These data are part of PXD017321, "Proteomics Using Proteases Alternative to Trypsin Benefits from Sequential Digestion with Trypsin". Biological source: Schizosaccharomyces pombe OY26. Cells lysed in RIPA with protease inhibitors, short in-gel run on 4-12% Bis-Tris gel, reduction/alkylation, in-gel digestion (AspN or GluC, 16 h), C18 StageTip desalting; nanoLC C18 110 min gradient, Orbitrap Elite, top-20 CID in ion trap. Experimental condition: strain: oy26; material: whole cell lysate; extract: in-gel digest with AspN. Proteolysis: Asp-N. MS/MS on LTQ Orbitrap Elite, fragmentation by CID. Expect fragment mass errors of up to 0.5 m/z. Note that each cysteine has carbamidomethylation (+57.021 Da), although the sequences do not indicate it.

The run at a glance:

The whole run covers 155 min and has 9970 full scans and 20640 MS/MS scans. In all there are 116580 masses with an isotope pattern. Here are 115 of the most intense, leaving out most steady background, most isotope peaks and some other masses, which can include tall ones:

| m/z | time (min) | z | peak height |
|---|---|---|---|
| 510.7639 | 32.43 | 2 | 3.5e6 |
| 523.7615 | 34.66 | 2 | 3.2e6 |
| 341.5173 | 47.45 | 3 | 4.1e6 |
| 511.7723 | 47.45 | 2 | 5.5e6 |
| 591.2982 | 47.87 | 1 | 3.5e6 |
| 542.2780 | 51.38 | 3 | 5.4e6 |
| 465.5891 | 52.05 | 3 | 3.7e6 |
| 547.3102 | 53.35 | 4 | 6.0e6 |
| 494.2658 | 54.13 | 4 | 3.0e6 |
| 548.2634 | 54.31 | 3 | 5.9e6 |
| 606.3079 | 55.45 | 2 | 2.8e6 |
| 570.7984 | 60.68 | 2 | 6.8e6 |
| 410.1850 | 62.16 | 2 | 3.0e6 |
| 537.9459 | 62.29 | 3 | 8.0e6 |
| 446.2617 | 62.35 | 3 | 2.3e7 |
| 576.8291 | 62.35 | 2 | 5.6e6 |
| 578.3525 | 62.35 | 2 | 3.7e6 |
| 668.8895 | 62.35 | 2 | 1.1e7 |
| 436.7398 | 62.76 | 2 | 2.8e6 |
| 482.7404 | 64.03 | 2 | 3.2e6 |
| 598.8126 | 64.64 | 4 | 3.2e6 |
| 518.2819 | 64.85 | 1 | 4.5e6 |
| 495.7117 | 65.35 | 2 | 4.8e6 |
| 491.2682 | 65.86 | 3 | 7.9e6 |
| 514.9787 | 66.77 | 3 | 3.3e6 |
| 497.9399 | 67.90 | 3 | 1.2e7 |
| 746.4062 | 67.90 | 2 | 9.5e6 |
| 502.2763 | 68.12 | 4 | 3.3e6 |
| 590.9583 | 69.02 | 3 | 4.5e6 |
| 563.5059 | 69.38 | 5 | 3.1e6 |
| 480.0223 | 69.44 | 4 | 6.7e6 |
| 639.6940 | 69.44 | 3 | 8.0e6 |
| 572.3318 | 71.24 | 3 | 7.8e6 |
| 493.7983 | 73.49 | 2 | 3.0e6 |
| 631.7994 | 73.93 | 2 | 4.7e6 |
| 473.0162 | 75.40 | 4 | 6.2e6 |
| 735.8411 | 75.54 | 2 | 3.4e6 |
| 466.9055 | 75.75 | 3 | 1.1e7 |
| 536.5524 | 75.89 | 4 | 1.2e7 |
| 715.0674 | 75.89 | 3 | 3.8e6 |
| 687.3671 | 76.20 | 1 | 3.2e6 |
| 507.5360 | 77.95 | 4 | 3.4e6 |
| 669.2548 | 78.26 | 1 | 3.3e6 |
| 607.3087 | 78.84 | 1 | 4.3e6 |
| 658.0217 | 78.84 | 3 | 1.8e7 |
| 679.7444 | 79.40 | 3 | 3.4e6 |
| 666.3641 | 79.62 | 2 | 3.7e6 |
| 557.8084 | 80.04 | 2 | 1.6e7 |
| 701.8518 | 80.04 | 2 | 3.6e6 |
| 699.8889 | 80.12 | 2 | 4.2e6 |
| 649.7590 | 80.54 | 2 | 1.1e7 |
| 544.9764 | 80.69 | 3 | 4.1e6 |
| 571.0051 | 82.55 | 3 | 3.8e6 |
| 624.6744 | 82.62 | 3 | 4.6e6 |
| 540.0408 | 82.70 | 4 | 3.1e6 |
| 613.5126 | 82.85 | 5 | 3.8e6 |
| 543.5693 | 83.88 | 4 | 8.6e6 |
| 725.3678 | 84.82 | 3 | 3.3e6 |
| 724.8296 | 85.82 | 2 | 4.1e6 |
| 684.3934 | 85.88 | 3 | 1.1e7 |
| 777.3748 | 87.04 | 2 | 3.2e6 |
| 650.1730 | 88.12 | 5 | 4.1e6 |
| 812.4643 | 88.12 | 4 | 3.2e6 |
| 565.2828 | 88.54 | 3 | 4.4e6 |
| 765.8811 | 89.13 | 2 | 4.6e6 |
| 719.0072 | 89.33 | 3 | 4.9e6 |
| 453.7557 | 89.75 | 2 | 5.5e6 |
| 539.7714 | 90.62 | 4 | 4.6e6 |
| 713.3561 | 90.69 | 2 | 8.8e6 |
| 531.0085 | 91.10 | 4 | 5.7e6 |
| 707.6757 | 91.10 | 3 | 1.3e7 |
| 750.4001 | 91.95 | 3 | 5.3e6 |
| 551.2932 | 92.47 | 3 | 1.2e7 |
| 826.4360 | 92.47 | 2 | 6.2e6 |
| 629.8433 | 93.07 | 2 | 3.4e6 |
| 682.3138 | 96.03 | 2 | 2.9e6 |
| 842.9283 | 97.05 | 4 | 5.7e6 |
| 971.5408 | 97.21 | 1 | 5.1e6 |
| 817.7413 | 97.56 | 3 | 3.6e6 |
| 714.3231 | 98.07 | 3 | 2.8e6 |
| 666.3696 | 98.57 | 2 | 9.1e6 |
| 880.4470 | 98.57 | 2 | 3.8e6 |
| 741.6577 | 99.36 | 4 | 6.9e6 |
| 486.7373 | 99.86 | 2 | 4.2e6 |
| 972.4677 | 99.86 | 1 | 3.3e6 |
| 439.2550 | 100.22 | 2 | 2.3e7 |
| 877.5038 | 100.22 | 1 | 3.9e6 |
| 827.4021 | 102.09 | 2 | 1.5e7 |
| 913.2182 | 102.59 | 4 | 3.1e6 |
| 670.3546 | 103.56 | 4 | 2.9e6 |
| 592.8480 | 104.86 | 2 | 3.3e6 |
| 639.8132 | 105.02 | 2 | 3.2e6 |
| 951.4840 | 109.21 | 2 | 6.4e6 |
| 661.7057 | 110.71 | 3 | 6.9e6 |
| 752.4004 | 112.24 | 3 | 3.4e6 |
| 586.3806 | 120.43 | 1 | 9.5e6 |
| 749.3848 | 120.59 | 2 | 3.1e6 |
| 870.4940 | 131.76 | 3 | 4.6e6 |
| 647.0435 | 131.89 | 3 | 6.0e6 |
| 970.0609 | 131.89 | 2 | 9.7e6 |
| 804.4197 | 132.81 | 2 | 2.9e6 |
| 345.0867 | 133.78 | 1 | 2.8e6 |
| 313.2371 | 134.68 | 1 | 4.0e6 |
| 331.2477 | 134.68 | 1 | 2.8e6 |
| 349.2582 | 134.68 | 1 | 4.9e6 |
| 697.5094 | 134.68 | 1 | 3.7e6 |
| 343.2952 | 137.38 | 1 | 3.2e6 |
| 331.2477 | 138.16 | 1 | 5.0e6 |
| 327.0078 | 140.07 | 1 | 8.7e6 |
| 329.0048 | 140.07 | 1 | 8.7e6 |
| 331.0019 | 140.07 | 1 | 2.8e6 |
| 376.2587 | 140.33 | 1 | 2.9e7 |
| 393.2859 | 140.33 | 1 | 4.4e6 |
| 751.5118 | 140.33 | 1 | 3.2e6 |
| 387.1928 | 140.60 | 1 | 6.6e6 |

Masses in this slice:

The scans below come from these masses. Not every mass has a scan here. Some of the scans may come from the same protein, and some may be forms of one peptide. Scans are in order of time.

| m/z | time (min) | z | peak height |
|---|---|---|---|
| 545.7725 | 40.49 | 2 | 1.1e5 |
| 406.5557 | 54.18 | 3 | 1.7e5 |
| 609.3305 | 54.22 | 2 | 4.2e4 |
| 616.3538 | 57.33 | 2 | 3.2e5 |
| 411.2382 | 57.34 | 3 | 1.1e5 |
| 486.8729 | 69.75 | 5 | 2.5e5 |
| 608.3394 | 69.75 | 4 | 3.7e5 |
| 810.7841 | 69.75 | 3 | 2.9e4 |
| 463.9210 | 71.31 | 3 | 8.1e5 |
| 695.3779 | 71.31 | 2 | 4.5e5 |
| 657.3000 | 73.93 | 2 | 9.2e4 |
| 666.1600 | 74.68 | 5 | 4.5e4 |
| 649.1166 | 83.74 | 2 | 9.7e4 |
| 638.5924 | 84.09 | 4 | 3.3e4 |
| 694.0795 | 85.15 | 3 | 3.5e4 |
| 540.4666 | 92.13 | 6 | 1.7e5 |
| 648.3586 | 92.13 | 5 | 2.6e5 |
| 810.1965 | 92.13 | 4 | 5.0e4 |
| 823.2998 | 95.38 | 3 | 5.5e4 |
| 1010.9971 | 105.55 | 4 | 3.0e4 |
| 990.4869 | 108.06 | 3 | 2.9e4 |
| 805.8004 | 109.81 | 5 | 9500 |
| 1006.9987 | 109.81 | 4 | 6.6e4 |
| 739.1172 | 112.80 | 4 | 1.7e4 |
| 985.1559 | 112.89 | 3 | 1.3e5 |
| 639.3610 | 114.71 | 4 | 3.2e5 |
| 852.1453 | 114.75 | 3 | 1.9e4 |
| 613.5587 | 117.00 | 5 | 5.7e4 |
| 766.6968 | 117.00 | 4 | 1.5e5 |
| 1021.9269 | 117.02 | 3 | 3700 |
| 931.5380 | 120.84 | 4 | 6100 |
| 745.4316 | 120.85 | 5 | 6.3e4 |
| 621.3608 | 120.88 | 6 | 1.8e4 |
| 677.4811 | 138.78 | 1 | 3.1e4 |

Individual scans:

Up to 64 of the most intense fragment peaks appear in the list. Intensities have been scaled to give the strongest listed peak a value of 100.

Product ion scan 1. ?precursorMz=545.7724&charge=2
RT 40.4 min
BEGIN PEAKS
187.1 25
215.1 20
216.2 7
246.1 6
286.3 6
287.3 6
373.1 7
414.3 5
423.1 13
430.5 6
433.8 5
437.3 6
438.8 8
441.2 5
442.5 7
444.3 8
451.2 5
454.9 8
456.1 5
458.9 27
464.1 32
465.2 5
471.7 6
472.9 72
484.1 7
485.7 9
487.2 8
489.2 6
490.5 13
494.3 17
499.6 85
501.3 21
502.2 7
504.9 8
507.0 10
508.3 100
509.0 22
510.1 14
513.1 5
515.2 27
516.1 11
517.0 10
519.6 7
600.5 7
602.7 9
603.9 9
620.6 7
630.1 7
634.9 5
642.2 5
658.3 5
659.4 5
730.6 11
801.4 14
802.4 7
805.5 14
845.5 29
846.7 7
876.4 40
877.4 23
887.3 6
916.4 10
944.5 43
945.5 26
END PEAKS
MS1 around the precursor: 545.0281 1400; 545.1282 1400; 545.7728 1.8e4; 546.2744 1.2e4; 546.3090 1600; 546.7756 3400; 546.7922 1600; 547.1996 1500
Fragment assignments: y_3 = 246.1, y_5 = 489.2, y_8 = 805.5, y_9 = 876.4, y_9 2+ = 438.8, b_2 = 215.1, b_4 = 373.1, b_5 = 501.3, b_8 = 845.5, b_9 = 944.5, b_9 2+ = 472.9, b_10 2+ = 508.3, a_2 = 187.1, b_5 iso1 = 502.2, y_9 iso1 = 877.4, b_9 iso1 = 945.5
ID: DVASKTNEVAG
Assignment confidence: confident

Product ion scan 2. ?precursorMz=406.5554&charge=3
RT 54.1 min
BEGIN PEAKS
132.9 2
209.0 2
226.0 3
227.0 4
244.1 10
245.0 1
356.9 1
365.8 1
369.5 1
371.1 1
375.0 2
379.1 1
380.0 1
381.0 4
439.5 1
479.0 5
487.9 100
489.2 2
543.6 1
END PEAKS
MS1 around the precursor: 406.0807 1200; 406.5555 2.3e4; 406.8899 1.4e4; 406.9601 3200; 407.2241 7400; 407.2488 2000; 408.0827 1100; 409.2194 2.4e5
Fragment assignments: b_2 = 244.1, b_2-H2O = 226.0, b_2-NH3 = 227.0, y_9 2+ or b_4 = 487.9
ID: DQPFGSPKITK
Assignment confidence: fairly confident

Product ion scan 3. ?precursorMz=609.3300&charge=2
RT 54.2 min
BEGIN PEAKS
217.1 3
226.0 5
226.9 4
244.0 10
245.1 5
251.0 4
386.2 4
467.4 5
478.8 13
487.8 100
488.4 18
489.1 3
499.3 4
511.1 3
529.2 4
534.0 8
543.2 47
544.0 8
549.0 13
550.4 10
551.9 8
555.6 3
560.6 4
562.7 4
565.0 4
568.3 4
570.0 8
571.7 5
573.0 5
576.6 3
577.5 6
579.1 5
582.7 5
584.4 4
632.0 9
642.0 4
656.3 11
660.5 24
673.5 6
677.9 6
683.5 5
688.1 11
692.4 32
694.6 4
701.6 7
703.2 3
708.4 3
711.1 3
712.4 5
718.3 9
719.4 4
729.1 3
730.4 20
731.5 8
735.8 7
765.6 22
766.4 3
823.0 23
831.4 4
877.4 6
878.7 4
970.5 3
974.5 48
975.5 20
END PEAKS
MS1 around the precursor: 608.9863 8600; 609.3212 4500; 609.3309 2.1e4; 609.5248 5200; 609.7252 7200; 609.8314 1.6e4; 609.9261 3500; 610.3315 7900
Fragment assignments: y_4 = 489.1, y_7 = 730.4, y_8 = 877.4, y_9 = 974.5, y_9 2+ = 487.8, b_2 = 244.0, b_6 = 632.0, b_9 = 970.5, y_5-H2O = 568.3, y_6-NH3 = 656.3, y_9-H2O 2+ = 478.8, b_2-H2O = 226.0, b_7-H2O = 711.1, y_7 iso1 = 731.5, y_9 iso1 = 975.5
ID: DQPFGSPKITK
Assignment confidence: confident

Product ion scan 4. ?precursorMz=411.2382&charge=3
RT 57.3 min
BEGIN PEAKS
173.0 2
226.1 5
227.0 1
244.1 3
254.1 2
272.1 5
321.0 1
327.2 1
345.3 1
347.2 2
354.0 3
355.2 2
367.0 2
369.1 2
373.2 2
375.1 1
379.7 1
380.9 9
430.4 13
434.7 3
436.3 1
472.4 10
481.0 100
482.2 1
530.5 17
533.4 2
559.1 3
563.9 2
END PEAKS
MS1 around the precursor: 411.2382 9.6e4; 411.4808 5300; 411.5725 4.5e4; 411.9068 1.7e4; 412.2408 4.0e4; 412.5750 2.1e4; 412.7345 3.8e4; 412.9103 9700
Fragment assignments: y_7 2+ = 380.9, y_8 2+ = 430.4, y_9 2+ = 481.0, y_10 2+ = 530.5, y_10 3+ = 354.0, y_11 2+ = 559.1, b_2 = 173.0, b_3 = 272.1, a_3 = 244.1
ID: DGVTVARSVSLK
Assignment confidence: confident

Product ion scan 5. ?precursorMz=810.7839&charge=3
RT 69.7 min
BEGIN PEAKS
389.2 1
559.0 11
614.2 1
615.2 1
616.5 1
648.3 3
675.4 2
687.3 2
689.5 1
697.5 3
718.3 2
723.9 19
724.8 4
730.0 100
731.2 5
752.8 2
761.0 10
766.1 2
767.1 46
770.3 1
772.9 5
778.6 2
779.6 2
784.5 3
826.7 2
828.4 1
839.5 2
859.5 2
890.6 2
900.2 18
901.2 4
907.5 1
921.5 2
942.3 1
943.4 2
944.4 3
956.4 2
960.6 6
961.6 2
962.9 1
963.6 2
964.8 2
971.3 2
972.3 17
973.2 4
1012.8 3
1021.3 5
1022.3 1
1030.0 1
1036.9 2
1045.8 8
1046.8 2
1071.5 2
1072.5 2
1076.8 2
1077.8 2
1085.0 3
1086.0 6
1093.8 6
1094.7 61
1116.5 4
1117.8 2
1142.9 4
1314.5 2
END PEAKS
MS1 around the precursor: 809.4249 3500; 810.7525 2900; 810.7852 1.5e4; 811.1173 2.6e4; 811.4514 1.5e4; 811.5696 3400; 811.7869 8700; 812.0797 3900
Fragment assignments: y_8 = 859.5, y_9 = 960.6, y_11 = 1116.5, y_11 2+ = 559.0, y_17 2+ = 900.2, y_19 2+ = 972.3, y_20 2+ = 1045.8, y_21 3+ = 730.0, b_22 2+ = 1142.9, y_21-H2O 3+ = 723.9, b_8-H2O = 839.5, y_9 iso1 = 961.6
ID: DQPFGSPKITKDGVTVARSVSLK
Assignment confidence: confident

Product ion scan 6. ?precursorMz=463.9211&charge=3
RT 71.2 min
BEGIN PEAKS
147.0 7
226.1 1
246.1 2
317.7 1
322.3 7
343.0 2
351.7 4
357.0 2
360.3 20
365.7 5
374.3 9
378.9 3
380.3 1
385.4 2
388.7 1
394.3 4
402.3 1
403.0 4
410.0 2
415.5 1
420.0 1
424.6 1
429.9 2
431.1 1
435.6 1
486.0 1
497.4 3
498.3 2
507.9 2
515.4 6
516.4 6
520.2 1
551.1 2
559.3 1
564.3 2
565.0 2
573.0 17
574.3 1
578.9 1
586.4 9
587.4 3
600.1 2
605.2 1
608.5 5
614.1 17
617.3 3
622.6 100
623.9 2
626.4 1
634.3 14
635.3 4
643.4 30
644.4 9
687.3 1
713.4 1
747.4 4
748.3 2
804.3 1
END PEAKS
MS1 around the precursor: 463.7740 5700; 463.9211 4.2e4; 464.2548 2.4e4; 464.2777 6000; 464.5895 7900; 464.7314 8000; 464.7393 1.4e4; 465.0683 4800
Fragment assignments: y_1 = 147.0, y_4 = 515.4, y_5 = 586.4, y_6 = 643.4, y_6 2+ = 322.3, y_7 2+ = 378.9, b_5 = 634.3, b_6 = 747.4, b_6 2+ = 374.3, b_7 2+ = 403.0, b_9 2+ = 516.4, b_10 2+ = 573.0, b_11 2+ = 622.6, y_4-H2O = 497.4, b_5-NH3 = 617.3, b_11-NH3 2+ = 614.1, y_5 iso1 = 587.4, b_5 iso1 = 635.3, y_6 iso1 = 644.4, b_6 iso1 = 748.3
ID: DKFENLGARLVQ
Assignment confidence: confident

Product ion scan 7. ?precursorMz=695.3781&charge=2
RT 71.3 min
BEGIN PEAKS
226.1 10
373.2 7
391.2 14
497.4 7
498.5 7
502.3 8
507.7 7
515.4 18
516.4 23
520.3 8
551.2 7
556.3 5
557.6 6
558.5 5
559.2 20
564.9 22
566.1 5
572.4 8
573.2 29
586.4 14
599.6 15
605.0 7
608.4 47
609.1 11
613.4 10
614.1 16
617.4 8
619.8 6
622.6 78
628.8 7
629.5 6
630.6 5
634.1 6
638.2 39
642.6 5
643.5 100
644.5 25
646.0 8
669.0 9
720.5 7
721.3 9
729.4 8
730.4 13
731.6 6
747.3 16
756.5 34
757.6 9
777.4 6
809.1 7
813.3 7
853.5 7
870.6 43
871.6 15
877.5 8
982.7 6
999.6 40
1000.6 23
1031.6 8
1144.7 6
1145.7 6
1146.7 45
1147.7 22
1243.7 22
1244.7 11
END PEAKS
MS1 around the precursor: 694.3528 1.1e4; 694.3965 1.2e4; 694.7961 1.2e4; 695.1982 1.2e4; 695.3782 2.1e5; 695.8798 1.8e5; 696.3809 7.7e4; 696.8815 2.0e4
The same neutral mass as scan 6, at another charge and at about the same time. Shared peaks include that scan's b_6, b_9 2+, b_11 2+, y_4, y_5 and y_6.
Fragment assignments: y_4 = 515.4, y_5 = 586.4, y_6 = 643.5, y_7 = 756.5, y_8 = 870.6, y_9 = 999.6, y_10 = 1146.7, y_11 2+ = 638.2, b_3 = 391.2, b_4 = 520.3, b_6 = 747.3, b_9 = 1031.6, b_9 2+ = 516.4, b_10 = 1144.7, b_11 = 1243.7, b_11 2+ = 622.6, y_4-H2O = 497.4, y_8-NH3 = 853.5, b_2-H2O = 226.1, b_3-H2O = 373.2, b_4-H2O = 502.3, b_5-NH3 = 617.4, b_6-H2O = 729.4, b_6-NH3 = 730.4, y_6 iso1 = 644.5, y_7 iso1 = 757.6, y_8 iso1 = 871.6, y_9 iso1 = 1000.6, y_10 iso1 = 1147.7, b_11 iso1 = 1244.7
ID: DKFENLGARLVQ
Assignment confidence: confident

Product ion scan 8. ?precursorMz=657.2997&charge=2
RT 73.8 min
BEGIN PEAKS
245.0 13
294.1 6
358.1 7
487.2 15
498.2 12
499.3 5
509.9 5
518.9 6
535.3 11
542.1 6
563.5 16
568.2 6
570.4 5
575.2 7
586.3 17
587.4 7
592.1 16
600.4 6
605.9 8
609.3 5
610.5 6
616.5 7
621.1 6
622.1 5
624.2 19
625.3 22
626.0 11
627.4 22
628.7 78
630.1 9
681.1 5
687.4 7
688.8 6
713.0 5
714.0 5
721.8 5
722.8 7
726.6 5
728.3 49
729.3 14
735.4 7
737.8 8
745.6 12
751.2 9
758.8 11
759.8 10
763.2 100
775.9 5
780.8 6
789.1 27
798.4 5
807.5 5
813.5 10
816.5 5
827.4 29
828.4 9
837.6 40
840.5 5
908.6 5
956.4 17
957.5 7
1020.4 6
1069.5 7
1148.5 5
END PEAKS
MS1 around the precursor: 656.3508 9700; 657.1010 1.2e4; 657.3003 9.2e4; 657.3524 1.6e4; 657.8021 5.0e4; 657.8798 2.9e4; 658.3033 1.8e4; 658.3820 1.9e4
Fragment assignments: y_2 = 294.1, y_4 = 498.2, y_5 = 627.4, y_6 = 728.3, y_7 = 827.4, y_8 = 956.4, y_9 = 1069.5, y_9 2+ = 535.3, b_2 = 245.0, b_3 = 358.1, b_4 = 487.2, b_5 = 586.3, b_6 = 687.4, b_7 = 816.5, b_9 = 1020.4, b_10 = 1148.5, y_5-H2O = 609.3, b_5-H2O = 568.2, b_7-H2O = 798.4, y_4 iso1 = 499.3, b_5 iso1 = 587.4, y_6 iso1 = 729.3, y_7 iso1 = 828.4, y_8 iso1 = 957.5
ID: DELEVTEGM(ox)KF
Assignment confidence: confident

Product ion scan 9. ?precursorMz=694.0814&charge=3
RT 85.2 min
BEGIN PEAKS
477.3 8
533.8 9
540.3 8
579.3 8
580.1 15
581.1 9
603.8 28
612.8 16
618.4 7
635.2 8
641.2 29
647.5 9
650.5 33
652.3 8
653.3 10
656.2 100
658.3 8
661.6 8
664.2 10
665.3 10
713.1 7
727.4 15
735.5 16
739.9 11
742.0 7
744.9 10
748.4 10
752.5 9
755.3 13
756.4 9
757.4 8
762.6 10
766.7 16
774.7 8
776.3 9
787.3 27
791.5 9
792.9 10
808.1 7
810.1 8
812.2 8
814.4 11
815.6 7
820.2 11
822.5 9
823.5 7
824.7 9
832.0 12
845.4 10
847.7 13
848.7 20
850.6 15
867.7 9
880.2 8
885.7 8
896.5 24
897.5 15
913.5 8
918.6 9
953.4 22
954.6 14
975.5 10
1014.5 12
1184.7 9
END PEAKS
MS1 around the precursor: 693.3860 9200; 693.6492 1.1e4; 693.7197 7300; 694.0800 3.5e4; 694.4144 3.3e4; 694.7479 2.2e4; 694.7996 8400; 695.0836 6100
Fragment assignments: y_8 = 896.5, y_9 = 953.4, y_9 2+ = 477.3, y_10 2+ = 533.8, y_15 2+ = 762.6, y_19 3+ = 656.2, b_7 = 727.4, b_8 = 814.4, b_9 = 913.5, b_10 = 1014.5, b_12 = 1184.7, b_13 2+ = 641.2, b_16 2+ = 812.2, b_18 2+ = 918.6, b_19 2+ = 975.5, b_19 3+ = 650.5, y_8 iso1 = 897.5, y_9 iso1 = 954.6
ID: DTLARAVSVTLGPKGRNVLI
Assignment confidence: confident

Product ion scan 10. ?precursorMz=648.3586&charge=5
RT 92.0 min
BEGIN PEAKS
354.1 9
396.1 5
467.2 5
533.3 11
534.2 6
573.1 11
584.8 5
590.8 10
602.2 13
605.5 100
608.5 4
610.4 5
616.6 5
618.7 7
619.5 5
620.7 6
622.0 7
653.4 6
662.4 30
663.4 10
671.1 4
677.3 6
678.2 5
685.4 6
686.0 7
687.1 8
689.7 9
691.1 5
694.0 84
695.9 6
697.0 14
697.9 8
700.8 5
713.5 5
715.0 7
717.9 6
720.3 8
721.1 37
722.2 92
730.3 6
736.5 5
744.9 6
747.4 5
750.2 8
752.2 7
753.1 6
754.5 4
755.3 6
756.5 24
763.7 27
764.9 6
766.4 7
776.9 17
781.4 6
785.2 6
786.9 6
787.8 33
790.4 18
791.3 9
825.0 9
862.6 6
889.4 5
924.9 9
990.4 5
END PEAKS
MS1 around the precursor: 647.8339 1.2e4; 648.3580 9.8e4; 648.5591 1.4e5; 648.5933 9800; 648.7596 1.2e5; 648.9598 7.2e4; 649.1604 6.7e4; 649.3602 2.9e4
Fragment assignments: y_5 = 533.3, y_6 = 662.4, y_7 = 790.4, y_8 = 889.4, y_11 2+ = 602.2, y_15 2+ = 787.8, y_20 3+ = 721.1, y_21 3+ = 763.7, y_23 3+ = 825.0, b_3 = 354.1, b_4 = 467.2, b_7 = 766.4, y_6 iso1 = 663.4, y_7 iso1 = 791.3
ID: DTHIGELLAKAMERVGKEGVITVKEGRTIS
Assignment confidence: confident

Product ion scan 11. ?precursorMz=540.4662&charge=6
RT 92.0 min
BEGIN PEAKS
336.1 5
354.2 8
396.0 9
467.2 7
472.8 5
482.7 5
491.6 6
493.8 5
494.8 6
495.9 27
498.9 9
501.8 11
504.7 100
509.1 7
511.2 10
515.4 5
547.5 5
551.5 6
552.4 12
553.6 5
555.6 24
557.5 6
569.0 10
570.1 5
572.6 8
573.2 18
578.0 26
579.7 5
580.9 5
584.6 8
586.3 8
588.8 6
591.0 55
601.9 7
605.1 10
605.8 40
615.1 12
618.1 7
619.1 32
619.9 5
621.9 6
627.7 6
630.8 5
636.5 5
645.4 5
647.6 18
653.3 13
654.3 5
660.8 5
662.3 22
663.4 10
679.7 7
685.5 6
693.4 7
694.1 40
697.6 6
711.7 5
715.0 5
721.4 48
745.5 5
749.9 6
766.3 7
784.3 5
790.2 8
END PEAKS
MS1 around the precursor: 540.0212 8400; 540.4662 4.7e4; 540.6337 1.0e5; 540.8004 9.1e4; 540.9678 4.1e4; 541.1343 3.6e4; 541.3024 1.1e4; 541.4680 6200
The same neutral mass as scan 10, in a different charge state and at about the same time. Shared peaks include that scan's b_3, b_4, b_7 and y_6.
Fragment assignments: y_6 = 662.3, y_7 2+ = 396.0, y_9 2+ = 495.9, b_3 = 354.2, b_4 = 467.2, b_6 = 653.3, b_7 = 766.3, y_10 2+ or y_16-H2O 3+ = 552.4, b_6 iso1 = 654.3, y_6 iso1 = 663.4
ID: DTHIGELLAKAMERVGKEGVITVKEGRTIS
Assignment confidence: fairly confident

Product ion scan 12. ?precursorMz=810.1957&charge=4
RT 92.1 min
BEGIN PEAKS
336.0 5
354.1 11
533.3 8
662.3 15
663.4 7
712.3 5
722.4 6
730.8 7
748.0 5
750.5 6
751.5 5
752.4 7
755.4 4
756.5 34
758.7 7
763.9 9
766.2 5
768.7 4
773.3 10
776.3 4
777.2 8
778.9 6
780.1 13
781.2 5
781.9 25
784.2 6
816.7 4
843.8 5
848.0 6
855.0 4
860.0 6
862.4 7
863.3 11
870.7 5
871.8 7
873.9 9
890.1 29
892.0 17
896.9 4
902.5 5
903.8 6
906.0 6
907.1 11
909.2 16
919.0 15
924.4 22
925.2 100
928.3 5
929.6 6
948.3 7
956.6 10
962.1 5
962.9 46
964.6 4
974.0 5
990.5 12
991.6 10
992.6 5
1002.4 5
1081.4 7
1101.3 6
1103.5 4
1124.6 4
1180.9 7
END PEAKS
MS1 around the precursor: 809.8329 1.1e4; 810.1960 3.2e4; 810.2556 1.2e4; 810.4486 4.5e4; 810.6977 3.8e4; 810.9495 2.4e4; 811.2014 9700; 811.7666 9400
The same neutral mass as scan 11, in a different charge state and at about the same time. Recurring here: that scan's b_3, b_7 and y_6.
Fragment assignments: y_5 = 533.3, y_6 = 662.3, y_9 = 990.5, y_10 = 1103.5, b_3 = 354.1, b_7 = 766.2, b_21 2+ = 1124.6, y_7-NH3 = 773.3, y_6 iso1 = 663.4
ID: DTHIGELLAKAMERVGKEGVITVKEGRTIS
Assignment confidence: fairly confident

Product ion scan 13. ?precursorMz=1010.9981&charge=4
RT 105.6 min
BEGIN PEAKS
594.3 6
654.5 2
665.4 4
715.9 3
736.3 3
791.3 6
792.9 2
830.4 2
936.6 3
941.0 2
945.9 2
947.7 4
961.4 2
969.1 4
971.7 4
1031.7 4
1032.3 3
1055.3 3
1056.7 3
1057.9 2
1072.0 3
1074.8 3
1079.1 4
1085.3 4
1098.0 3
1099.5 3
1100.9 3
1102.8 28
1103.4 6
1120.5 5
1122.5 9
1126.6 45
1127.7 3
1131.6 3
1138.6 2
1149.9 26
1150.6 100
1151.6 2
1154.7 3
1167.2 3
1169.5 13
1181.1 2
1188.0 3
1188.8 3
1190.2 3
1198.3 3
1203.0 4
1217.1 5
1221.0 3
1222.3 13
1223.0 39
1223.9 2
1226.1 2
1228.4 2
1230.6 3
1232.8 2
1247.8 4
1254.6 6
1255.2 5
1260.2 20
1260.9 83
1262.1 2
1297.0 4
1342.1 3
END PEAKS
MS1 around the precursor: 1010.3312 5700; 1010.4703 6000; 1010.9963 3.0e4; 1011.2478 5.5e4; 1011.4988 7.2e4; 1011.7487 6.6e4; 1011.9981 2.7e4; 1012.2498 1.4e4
Fragment assignments: y_7 = 736.3, b_25 2+ = 1260.9, b_32 3+ = 1102.8, b_33 3+ = 1126.6, b_34 3+ = 1149.9, b_36 3+ = 1222.3, b_12-H2O = 1169.5, b_23-NH3 2+ = 1122.5
ID: DVASKTNEVAGDGTTTATVLTRAIFSETVRNVAAGCNPM(ox)
Assignment confidence: fairly confident

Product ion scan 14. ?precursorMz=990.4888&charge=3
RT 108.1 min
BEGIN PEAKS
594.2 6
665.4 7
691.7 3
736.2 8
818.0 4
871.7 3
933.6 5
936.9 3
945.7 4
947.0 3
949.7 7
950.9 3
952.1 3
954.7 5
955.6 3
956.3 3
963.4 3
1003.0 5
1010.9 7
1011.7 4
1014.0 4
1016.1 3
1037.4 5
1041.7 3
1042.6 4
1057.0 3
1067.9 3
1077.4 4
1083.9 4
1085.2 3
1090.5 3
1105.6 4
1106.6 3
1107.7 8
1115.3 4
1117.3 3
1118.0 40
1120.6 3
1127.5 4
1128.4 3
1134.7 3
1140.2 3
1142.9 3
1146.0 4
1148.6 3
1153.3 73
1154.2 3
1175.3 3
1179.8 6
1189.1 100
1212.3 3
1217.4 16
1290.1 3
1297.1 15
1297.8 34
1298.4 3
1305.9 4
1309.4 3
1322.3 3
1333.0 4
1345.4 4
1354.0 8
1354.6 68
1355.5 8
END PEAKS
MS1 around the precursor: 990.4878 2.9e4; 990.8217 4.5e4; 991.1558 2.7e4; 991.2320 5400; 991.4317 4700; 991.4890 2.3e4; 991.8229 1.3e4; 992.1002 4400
Fragment assignments: y_6 = 665.4, y_9 = 949.7, y_10 = 1105.6, y_12 = 1305.9, y_24 2+ = 1298.4, b_21 2+ = 1118.0, b_22 2+ = 1153.3, b_23 2+ = 1189.1, b_24 2+ = 1217.4, b_25 2+ = 1297.1, b_26 2+ = 1354.6, y_9 iso1 = 950.9
ID: DGTTTATVLTRAIFSETVRNVAAGCNPM(ox)
Assignment confidence: confident

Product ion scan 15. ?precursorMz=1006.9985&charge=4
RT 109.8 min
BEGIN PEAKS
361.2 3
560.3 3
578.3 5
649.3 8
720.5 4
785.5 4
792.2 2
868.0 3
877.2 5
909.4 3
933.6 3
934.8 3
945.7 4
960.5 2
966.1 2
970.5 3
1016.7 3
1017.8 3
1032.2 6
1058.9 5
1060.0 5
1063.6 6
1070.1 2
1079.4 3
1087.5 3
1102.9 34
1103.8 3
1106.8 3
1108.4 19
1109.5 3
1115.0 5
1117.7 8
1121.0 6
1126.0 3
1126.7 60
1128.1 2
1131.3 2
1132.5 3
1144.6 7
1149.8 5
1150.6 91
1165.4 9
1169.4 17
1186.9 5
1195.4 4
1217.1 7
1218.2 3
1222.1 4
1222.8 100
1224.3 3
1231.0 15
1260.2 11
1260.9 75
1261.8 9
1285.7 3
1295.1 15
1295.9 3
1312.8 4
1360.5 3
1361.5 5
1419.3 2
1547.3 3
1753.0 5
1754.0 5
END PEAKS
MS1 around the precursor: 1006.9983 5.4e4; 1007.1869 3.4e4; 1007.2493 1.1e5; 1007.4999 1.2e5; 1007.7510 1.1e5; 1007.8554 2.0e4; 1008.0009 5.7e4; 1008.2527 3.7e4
Against scan 13, this peptide measures about 16.00 Da lighter. Recurring here: scan 13's b_25 2+, b_32 3+ and b_33 3+.
Fragment assignments: y_3 = 361.2, y_5 = 578.3, y_6 = 649.3, b_25 2+ = 1260.9, b_28 2+ = 1419.3, b_32 3+ = 1102.9, b_33 3+ = 1126.7, b_35 2+ = 1753.0, b_26-H2O 2+ = 1295.1, y_23-H2O 2+ or y_23-NH3 2+ = 1231.0
ID: DVASKTNEVAGDGTTTATVLTRAIFSETVRNVAAGCNPM
Assignment confidence: fairly confident

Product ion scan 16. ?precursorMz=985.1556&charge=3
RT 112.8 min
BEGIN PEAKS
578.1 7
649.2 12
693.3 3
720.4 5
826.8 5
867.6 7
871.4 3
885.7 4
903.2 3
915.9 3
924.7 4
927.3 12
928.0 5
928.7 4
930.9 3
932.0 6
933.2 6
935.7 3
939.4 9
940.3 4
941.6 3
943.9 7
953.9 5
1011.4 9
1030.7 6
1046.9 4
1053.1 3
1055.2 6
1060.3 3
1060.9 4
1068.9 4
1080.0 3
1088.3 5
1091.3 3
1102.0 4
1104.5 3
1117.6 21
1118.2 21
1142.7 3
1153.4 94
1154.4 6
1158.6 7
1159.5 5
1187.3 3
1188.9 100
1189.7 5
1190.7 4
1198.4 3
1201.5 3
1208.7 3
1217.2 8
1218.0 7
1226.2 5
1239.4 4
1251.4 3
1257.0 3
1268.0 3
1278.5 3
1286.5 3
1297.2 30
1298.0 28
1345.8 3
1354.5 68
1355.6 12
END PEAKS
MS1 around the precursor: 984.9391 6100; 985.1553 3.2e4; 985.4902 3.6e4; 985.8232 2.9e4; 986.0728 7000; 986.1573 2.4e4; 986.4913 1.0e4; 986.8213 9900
Against scan 14, this peptide measures about 16.00 Da lighter. Shared peaks include scan 14's b_23 2+, b_24 2+, b_25 2+ and b_26 2+. Shifted by that mass: that scan's y_6 to 649.2.
Fragment assignments: y_5 = 578.1, y_6 = 649.2, y_7 = 720.4, b_19 2+ = 1011.4, b_23 2+ = 1188.9, b_24 2+ = 1217.2, b_25 2+ = 1297.2, b_26 2+ = 1354.5, b_11 or b_21 2+ = 1117.6, b_22 2+ or y_21 2+ = 1153.4
ID: DGTTTATVLTRAIFSETVRNVAAGCNPM
Assignment confidence: fairly confident

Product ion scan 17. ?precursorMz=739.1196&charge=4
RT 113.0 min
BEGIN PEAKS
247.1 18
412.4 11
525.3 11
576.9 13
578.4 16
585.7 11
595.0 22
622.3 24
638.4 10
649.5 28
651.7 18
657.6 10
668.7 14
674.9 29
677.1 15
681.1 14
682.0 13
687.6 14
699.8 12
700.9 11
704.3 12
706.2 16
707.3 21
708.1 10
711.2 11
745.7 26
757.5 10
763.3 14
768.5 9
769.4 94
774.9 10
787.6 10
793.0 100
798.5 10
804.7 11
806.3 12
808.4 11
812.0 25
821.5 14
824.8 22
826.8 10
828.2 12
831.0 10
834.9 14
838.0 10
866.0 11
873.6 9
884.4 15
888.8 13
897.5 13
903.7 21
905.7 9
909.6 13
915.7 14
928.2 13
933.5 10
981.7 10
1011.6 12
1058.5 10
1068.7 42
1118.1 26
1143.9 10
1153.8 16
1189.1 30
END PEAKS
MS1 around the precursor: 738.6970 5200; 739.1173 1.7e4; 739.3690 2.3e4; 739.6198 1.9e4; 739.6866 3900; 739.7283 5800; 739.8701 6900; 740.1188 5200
The same neutral mass as scan 16, in a different charge state and at about the same time. Recurring here: that scan's b_23 2+, y_5 and y_6.
Fragment assignments: y_2 = 247.1, y_5 = 578.4, y_6 = 649.5, b_13 2+ = 651.7, b_22 3+ = 769.4, b_23 2+ = 1189.1, b_23 3+ = 793.0, y_9-H2O = 915.7, b_12 2+ or y_11 2+ = 595.0, y_9 or b_18 2+ = 933.5
ID: DGTTTATVLTRAIFSETVRNVAAGCNPM
Assignment confidence: fairly confident

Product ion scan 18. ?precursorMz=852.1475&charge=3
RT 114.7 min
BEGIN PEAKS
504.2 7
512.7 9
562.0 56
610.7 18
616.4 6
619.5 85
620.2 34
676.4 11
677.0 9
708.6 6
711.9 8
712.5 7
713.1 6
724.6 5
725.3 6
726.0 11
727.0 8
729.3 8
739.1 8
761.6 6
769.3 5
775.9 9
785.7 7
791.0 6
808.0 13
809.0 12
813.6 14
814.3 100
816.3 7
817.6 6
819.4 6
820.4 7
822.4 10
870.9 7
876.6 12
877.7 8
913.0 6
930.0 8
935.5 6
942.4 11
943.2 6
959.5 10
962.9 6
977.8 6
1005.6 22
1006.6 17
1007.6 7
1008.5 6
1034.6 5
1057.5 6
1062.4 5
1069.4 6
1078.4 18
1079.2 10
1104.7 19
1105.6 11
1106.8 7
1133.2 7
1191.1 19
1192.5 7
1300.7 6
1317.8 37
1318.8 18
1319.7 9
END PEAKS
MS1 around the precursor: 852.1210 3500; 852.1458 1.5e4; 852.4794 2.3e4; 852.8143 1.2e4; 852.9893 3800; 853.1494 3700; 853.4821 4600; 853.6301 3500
Fragment assignments: y_5 = 616.4, y_6 = 729.3, y_7 = 876.6, y_8 = 1005.6, y_9 = 1104.7, y_11 = 1317.8, y_21 3+ = 814.3, b_9 2+ = 512.7, b_10 2+ = 562.0, b_11 2+ = 619.5, b_12 2+ = 676.4, b_13 2+ = 726.0, b_14 2+ = 775.9, b_21 2+ = 1191.1, y_6-NH3 = 712.5, b_7-NH3 = 822.4, b_11-H2O 2+ or b_11-NH3 2+ = 610.7, y_7 iso1 = 877.7, y_8 iso1 = 1006.6, y_9 iso1 = 1105.6, y_11 iso1 = 1318.8
ID: DLRRGIQLAVDNVVEFLQANKR
Assignment confidence: confident

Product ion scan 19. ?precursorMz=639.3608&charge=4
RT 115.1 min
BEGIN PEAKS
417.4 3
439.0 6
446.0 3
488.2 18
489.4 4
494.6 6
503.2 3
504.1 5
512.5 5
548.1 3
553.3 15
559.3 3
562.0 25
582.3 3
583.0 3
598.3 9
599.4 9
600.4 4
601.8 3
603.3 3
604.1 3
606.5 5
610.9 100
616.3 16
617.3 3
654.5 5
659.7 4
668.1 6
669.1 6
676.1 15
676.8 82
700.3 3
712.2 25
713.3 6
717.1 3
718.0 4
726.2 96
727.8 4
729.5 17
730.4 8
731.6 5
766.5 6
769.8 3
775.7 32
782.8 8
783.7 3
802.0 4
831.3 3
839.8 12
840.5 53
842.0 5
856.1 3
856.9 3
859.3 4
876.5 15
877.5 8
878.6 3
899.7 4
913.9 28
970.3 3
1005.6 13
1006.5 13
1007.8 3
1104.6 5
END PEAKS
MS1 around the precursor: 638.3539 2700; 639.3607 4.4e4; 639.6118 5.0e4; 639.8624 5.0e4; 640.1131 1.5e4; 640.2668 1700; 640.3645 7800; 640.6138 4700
The same neutral mass as scan 18, at another charge and at about the same time. Recurring here: that scan's b_10 2+, b_12 2+, b_13 2+, b_14 2+, y_5, y_6, y_7 and y_8.
Fragment assignments: y_4 = 488.2, y_5 = 616.3, y_6 = 729.5, y_7 = 876.5, y_8 = 1005.6, y_14 2+ = 802.0, b_5 = 598.3, b_10 2+ = 562.0, b_12 2+ = 676.8, b_13 2+ = 726.2, b_14 2+ = 775.7, b_15 2+ = 839.8, b_9-NH3 = 1006.5, y_4 iso1 = 489.4, y_5 iso1 = 617.3, y_6 iso1 = 730.4, y_7 iso1 = 877.5
ID: DLRRGIQLAVDNVVEFLQANKR
Assignment confidence: confident

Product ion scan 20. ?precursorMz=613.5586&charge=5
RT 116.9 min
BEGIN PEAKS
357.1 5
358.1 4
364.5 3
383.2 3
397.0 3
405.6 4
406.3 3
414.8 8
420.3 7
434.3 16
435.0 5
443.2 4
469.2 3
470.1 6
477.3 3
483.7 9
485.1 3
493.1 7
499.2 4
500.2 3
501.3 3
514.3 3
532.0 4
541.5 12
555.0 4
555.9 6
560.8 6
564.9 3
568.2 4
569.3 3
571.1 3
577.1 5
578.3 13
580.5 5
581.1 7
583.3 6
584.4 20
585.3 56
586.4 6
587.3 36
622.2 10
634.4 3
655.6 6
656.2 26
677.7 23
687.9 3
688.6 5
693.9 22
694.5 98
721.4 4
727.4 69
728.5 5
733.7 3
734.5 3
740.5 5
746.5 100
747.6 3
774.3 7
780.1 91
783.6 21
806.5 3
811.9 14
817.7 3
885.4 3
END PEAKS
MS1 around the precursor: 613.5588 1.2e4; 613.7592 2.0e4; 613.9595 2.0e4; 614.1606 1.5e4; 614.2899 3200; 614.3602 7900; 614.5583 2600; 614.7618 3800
Fragment assignments: y_13 2+ = 677.7, y_18 3+ = 622.2, y_20 3+ = 694.5, y_22 3+ = 746.5, y_23 3+ = 780.1, b_5 = 501.3, b_7 = 727.4, b_9 = 885.4, y_11 2+ or y_17 3+ = 584.4, b_7 iso1 = 728.5
ID: DARASLLTGVDTLARAVSVTLGPKGRNVLI
Assignment confidence: confident

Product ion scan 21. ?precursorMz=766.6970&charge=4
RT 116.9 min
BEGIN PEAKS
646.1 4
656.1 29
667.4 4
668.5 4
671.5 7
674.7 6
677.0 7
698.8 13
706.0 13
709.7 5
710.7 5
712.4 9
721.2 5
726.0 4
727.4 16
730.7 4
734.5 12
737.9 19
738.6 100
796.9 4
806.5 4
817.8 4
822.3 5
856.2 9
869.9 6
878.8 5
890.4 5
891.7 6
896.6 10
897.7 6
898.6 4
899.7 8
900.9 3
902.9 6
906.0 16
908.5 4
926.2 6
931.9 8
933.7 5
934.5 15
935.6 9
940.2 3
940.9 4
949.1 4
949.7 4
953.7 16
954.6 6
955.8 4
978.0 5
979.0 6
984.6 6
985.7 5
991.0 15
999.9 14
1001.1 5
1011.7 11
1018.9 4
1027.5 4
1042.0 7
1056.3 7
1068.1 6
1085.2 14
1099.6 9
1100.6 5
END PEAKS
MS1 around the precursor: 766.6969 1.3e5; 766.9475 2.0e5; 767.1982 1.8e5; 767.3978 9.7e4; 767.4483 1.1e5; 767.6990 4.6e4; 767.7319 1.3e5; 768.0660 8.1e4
Compared with scan 9, this peptide measures about 983.54 Da heavier. Recurring here: scan 9's y_8, y_9 and y_19 3+.
Fragment assignments: y_6 = 671.5, y_8 = 896.6, y_9 = 953.7, y_19 3+ = 656.1, b_10 = 984.6, b_11 = 1099.6, b_17 2+ = 856.2, b_20 2+ = 999.9, b_7 or y_21 3+ = 727.4, y_8 iso1 = 897.7, y_9 iso1 = 954.6, b_10 iso1 = 985.7, b_11 iso1 = 1100.6
ID: DARASLLTGVDTLARAVSVTLGPKGRNVLI
Assignment confidence: confident

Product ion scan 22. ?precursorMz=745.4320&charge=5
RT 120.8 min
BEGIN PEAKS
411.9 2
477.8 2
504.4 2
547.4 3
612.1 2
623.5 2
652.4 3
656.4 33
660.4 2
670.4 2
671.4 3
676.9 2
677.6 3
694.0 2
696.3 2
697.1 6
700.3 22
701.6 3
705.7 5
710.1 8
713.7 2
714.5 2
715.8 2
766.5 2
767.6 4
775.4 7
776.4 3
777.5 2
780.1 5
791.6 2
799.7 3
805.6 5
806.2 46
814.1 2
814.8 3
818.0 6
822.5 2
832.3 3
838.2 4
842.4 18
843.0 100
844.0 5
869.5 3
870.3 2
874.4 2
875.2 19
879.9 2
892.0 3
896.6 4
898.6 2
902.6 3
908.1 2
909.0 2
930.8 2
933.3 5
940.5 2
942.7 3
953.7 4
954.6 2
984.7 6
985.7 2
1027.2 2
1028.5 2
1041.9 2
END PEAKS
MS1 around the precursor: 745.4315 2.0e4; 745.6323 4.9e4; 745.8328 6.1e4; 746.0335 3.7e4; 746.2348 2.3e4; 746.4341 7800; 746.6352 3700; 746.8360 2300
Against scan 21, this peptide measures about 659.36 Da heavier. The peaks in common include scan 21's y_6, y_8 and y_9.
Fragment assignments: y_6 = 671.4, y_8 = 896.6, y_9 = 953.7, b_4 = 504.4, b_6 = 660.4, b_7 = 775.4, b_7 iso1 = 776.4, y_9 iso1 = 954.6
ID: DLKFGVDARASLLTGVDTLARAVSVTLGPKGRNVLI
Assignment confidence: fairly confident

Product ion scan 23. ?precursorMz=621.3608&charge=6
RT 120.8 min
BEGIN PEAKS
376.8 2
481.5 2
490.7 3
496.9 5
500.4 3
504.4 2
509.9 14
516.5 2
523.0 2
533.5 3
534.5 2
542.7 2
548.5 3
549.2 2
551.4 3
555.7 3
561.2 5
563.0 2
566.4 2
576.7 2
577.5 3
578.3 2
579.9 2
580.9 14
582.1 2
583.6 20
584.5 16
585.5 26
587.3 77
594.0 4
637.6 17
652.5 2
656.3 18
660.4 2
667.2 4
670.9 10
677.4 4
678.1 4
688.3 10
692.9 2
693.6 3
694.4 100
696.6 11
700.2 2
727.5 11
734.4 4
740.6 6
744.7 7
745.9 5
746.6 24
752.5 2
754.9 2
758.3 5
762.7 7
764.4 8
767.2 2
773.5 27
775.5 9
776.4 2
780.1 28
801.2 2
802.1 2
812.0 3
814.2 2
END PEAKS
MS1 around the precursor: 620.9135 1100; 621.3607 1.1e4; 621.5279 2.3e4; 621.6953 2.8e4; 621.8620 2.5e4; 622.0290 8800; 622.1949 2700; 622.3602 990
The same neutral mass as scan 22, at another charge and at about the same time. Recurring here: scan 22's b_4, b_6 and b_7.
Fragment assignments: y_23 3+ = 780.1, b_4 = 504.4, b_5 = 561.2, b_6 = 660.4, b_7 = 775.5, b_11 2+ = 580.9, b_12 2+ = 637.6, b_7 iso1 = 776.4
ID: DLKFGVDARASLLTGVDTLARAVSVTLGPKGRNVLI
Assignment confidence: fairly confident

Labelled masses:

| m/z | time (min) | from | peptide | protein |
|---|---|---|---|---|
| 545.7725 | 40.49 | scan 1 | DVASKTNEVAG | hsp60 |
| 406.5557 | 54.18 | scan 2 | DQPFGSPKITK | hsp60 |
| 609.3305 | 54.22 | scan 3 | DQPFGSPKITK | hsp60 |
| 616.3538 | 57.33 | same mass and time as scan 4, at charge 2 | DGVTVARSVSLK | hsp60 |
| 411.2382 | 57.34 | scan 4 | DGVTVARSVSLK | hsp60 |
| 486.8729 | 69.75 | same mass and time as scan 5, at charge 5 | DQPFGSPKITKDGVTVARSVSLK | hsp60 |
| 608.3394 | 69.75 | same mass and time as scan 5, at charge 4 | DQPFGSPKITKDGVTVARSVSLK | hsp60 |
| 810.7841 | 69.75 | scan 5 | DQPFGSPKITKDGVTVARSVSLK | hsp60 |
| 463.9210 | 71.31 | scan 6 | DKFENLGARLVQ | hsp60 |
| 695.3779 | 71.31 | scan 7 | DKFENLGARLVQ | hsp60 |
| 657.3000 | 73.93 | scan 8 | DELEVTEGM(ox)KF | hsp60 |
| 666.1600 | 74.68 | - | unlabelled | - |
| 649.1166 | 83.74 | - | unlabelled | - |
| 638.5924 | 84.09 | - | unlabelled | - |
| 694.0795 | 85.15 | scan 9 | DTLARAVSVTLGPKGRNVLI | hsp60 |
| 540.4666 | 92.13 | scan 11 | DTHIGELLAKAMERVGKEGVITVKEGRTIS | hsp60 |
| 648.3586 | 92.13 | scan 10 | DTHIGELLAKAMERVGKEGVITVKEGRTIS | hsp60 |
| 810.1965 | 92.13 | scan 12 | DTHIGELLAKAMERVGKEGVITVKEGRTIS | hsp60 |
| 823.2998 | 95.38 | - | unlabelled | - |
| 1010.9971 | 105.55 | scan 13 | DVASKTNEVAGDGTTTATVLTRAIFSETVRNVAAGCNPM(ox) | hsp60 |
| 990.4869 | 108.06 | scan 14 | DGTTTATVLTRAIFSETVRNVAAGCNPM(ox) | hsp60 |
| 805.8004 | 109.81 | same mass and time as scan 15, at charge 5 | DVASKTNEVAGDGTTTATVLTRAIFSETVRNVAAGCNPM | hsp60 |
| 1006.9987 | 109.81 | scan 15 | DVASKTNEVAGDGTTTATVLTRAIFSETVRNVAAGCNPM | hsp60 |
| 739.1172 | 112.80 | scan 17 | DGTTTATVLTRAIFSETVRNVAAGCNPM | hsp60 |
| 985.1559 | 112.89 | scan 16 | DGTTTATVLTRAIFSETVRNVAAGCNPM | hsp60 |
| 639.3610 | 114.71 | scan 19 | DLRRGIQLAVDNVVEFLQANKR | hsp60 |
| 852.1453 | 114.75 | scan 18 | DLRRGIQLAVDNVVEFLQANKR | hsp60 |
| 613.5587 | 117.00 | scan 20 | DARASLLTGVDTLARAVSVTLGPKGRNVLI | hsp60 |
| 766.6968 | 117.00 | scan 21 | DARASLLTGVDTLARAVSVTLGPKGRNVLI | hsp60 |
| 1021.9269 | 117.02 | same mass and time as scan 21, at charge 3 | DARASLLTGVDTLARAVSVTLGPKGRNVLI | hsp60 |
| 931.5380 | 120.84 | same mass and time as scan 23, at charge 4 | DLKFGVDARASLLTGVDTLARAVSVTLGPKGRNVLI | hsp60 |
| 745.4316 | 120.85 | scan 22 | DLKFGVDARASLLTGVDTLARAVSVTLGPKGRNVLI | hsp60 |
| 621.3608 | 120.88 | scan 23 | DLKFGVDARASLLTGVDTLARAVSVTLGPKGRNVLI | hsp60 |
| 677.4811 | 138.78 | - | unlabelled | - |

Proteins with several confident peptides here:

- Scans 1, 2, 3, 4, 5, 6, 7, 8, 9, 10, 11, 12, 13, 14, 15, 16, 17, 18, 19, 20, 21, 22 and 23: 13 peptides of Heat shock protein 60, mitochondrial (hsp60, Q09864). These scans cover residues 36-167 and 186-226 of its 582 residues.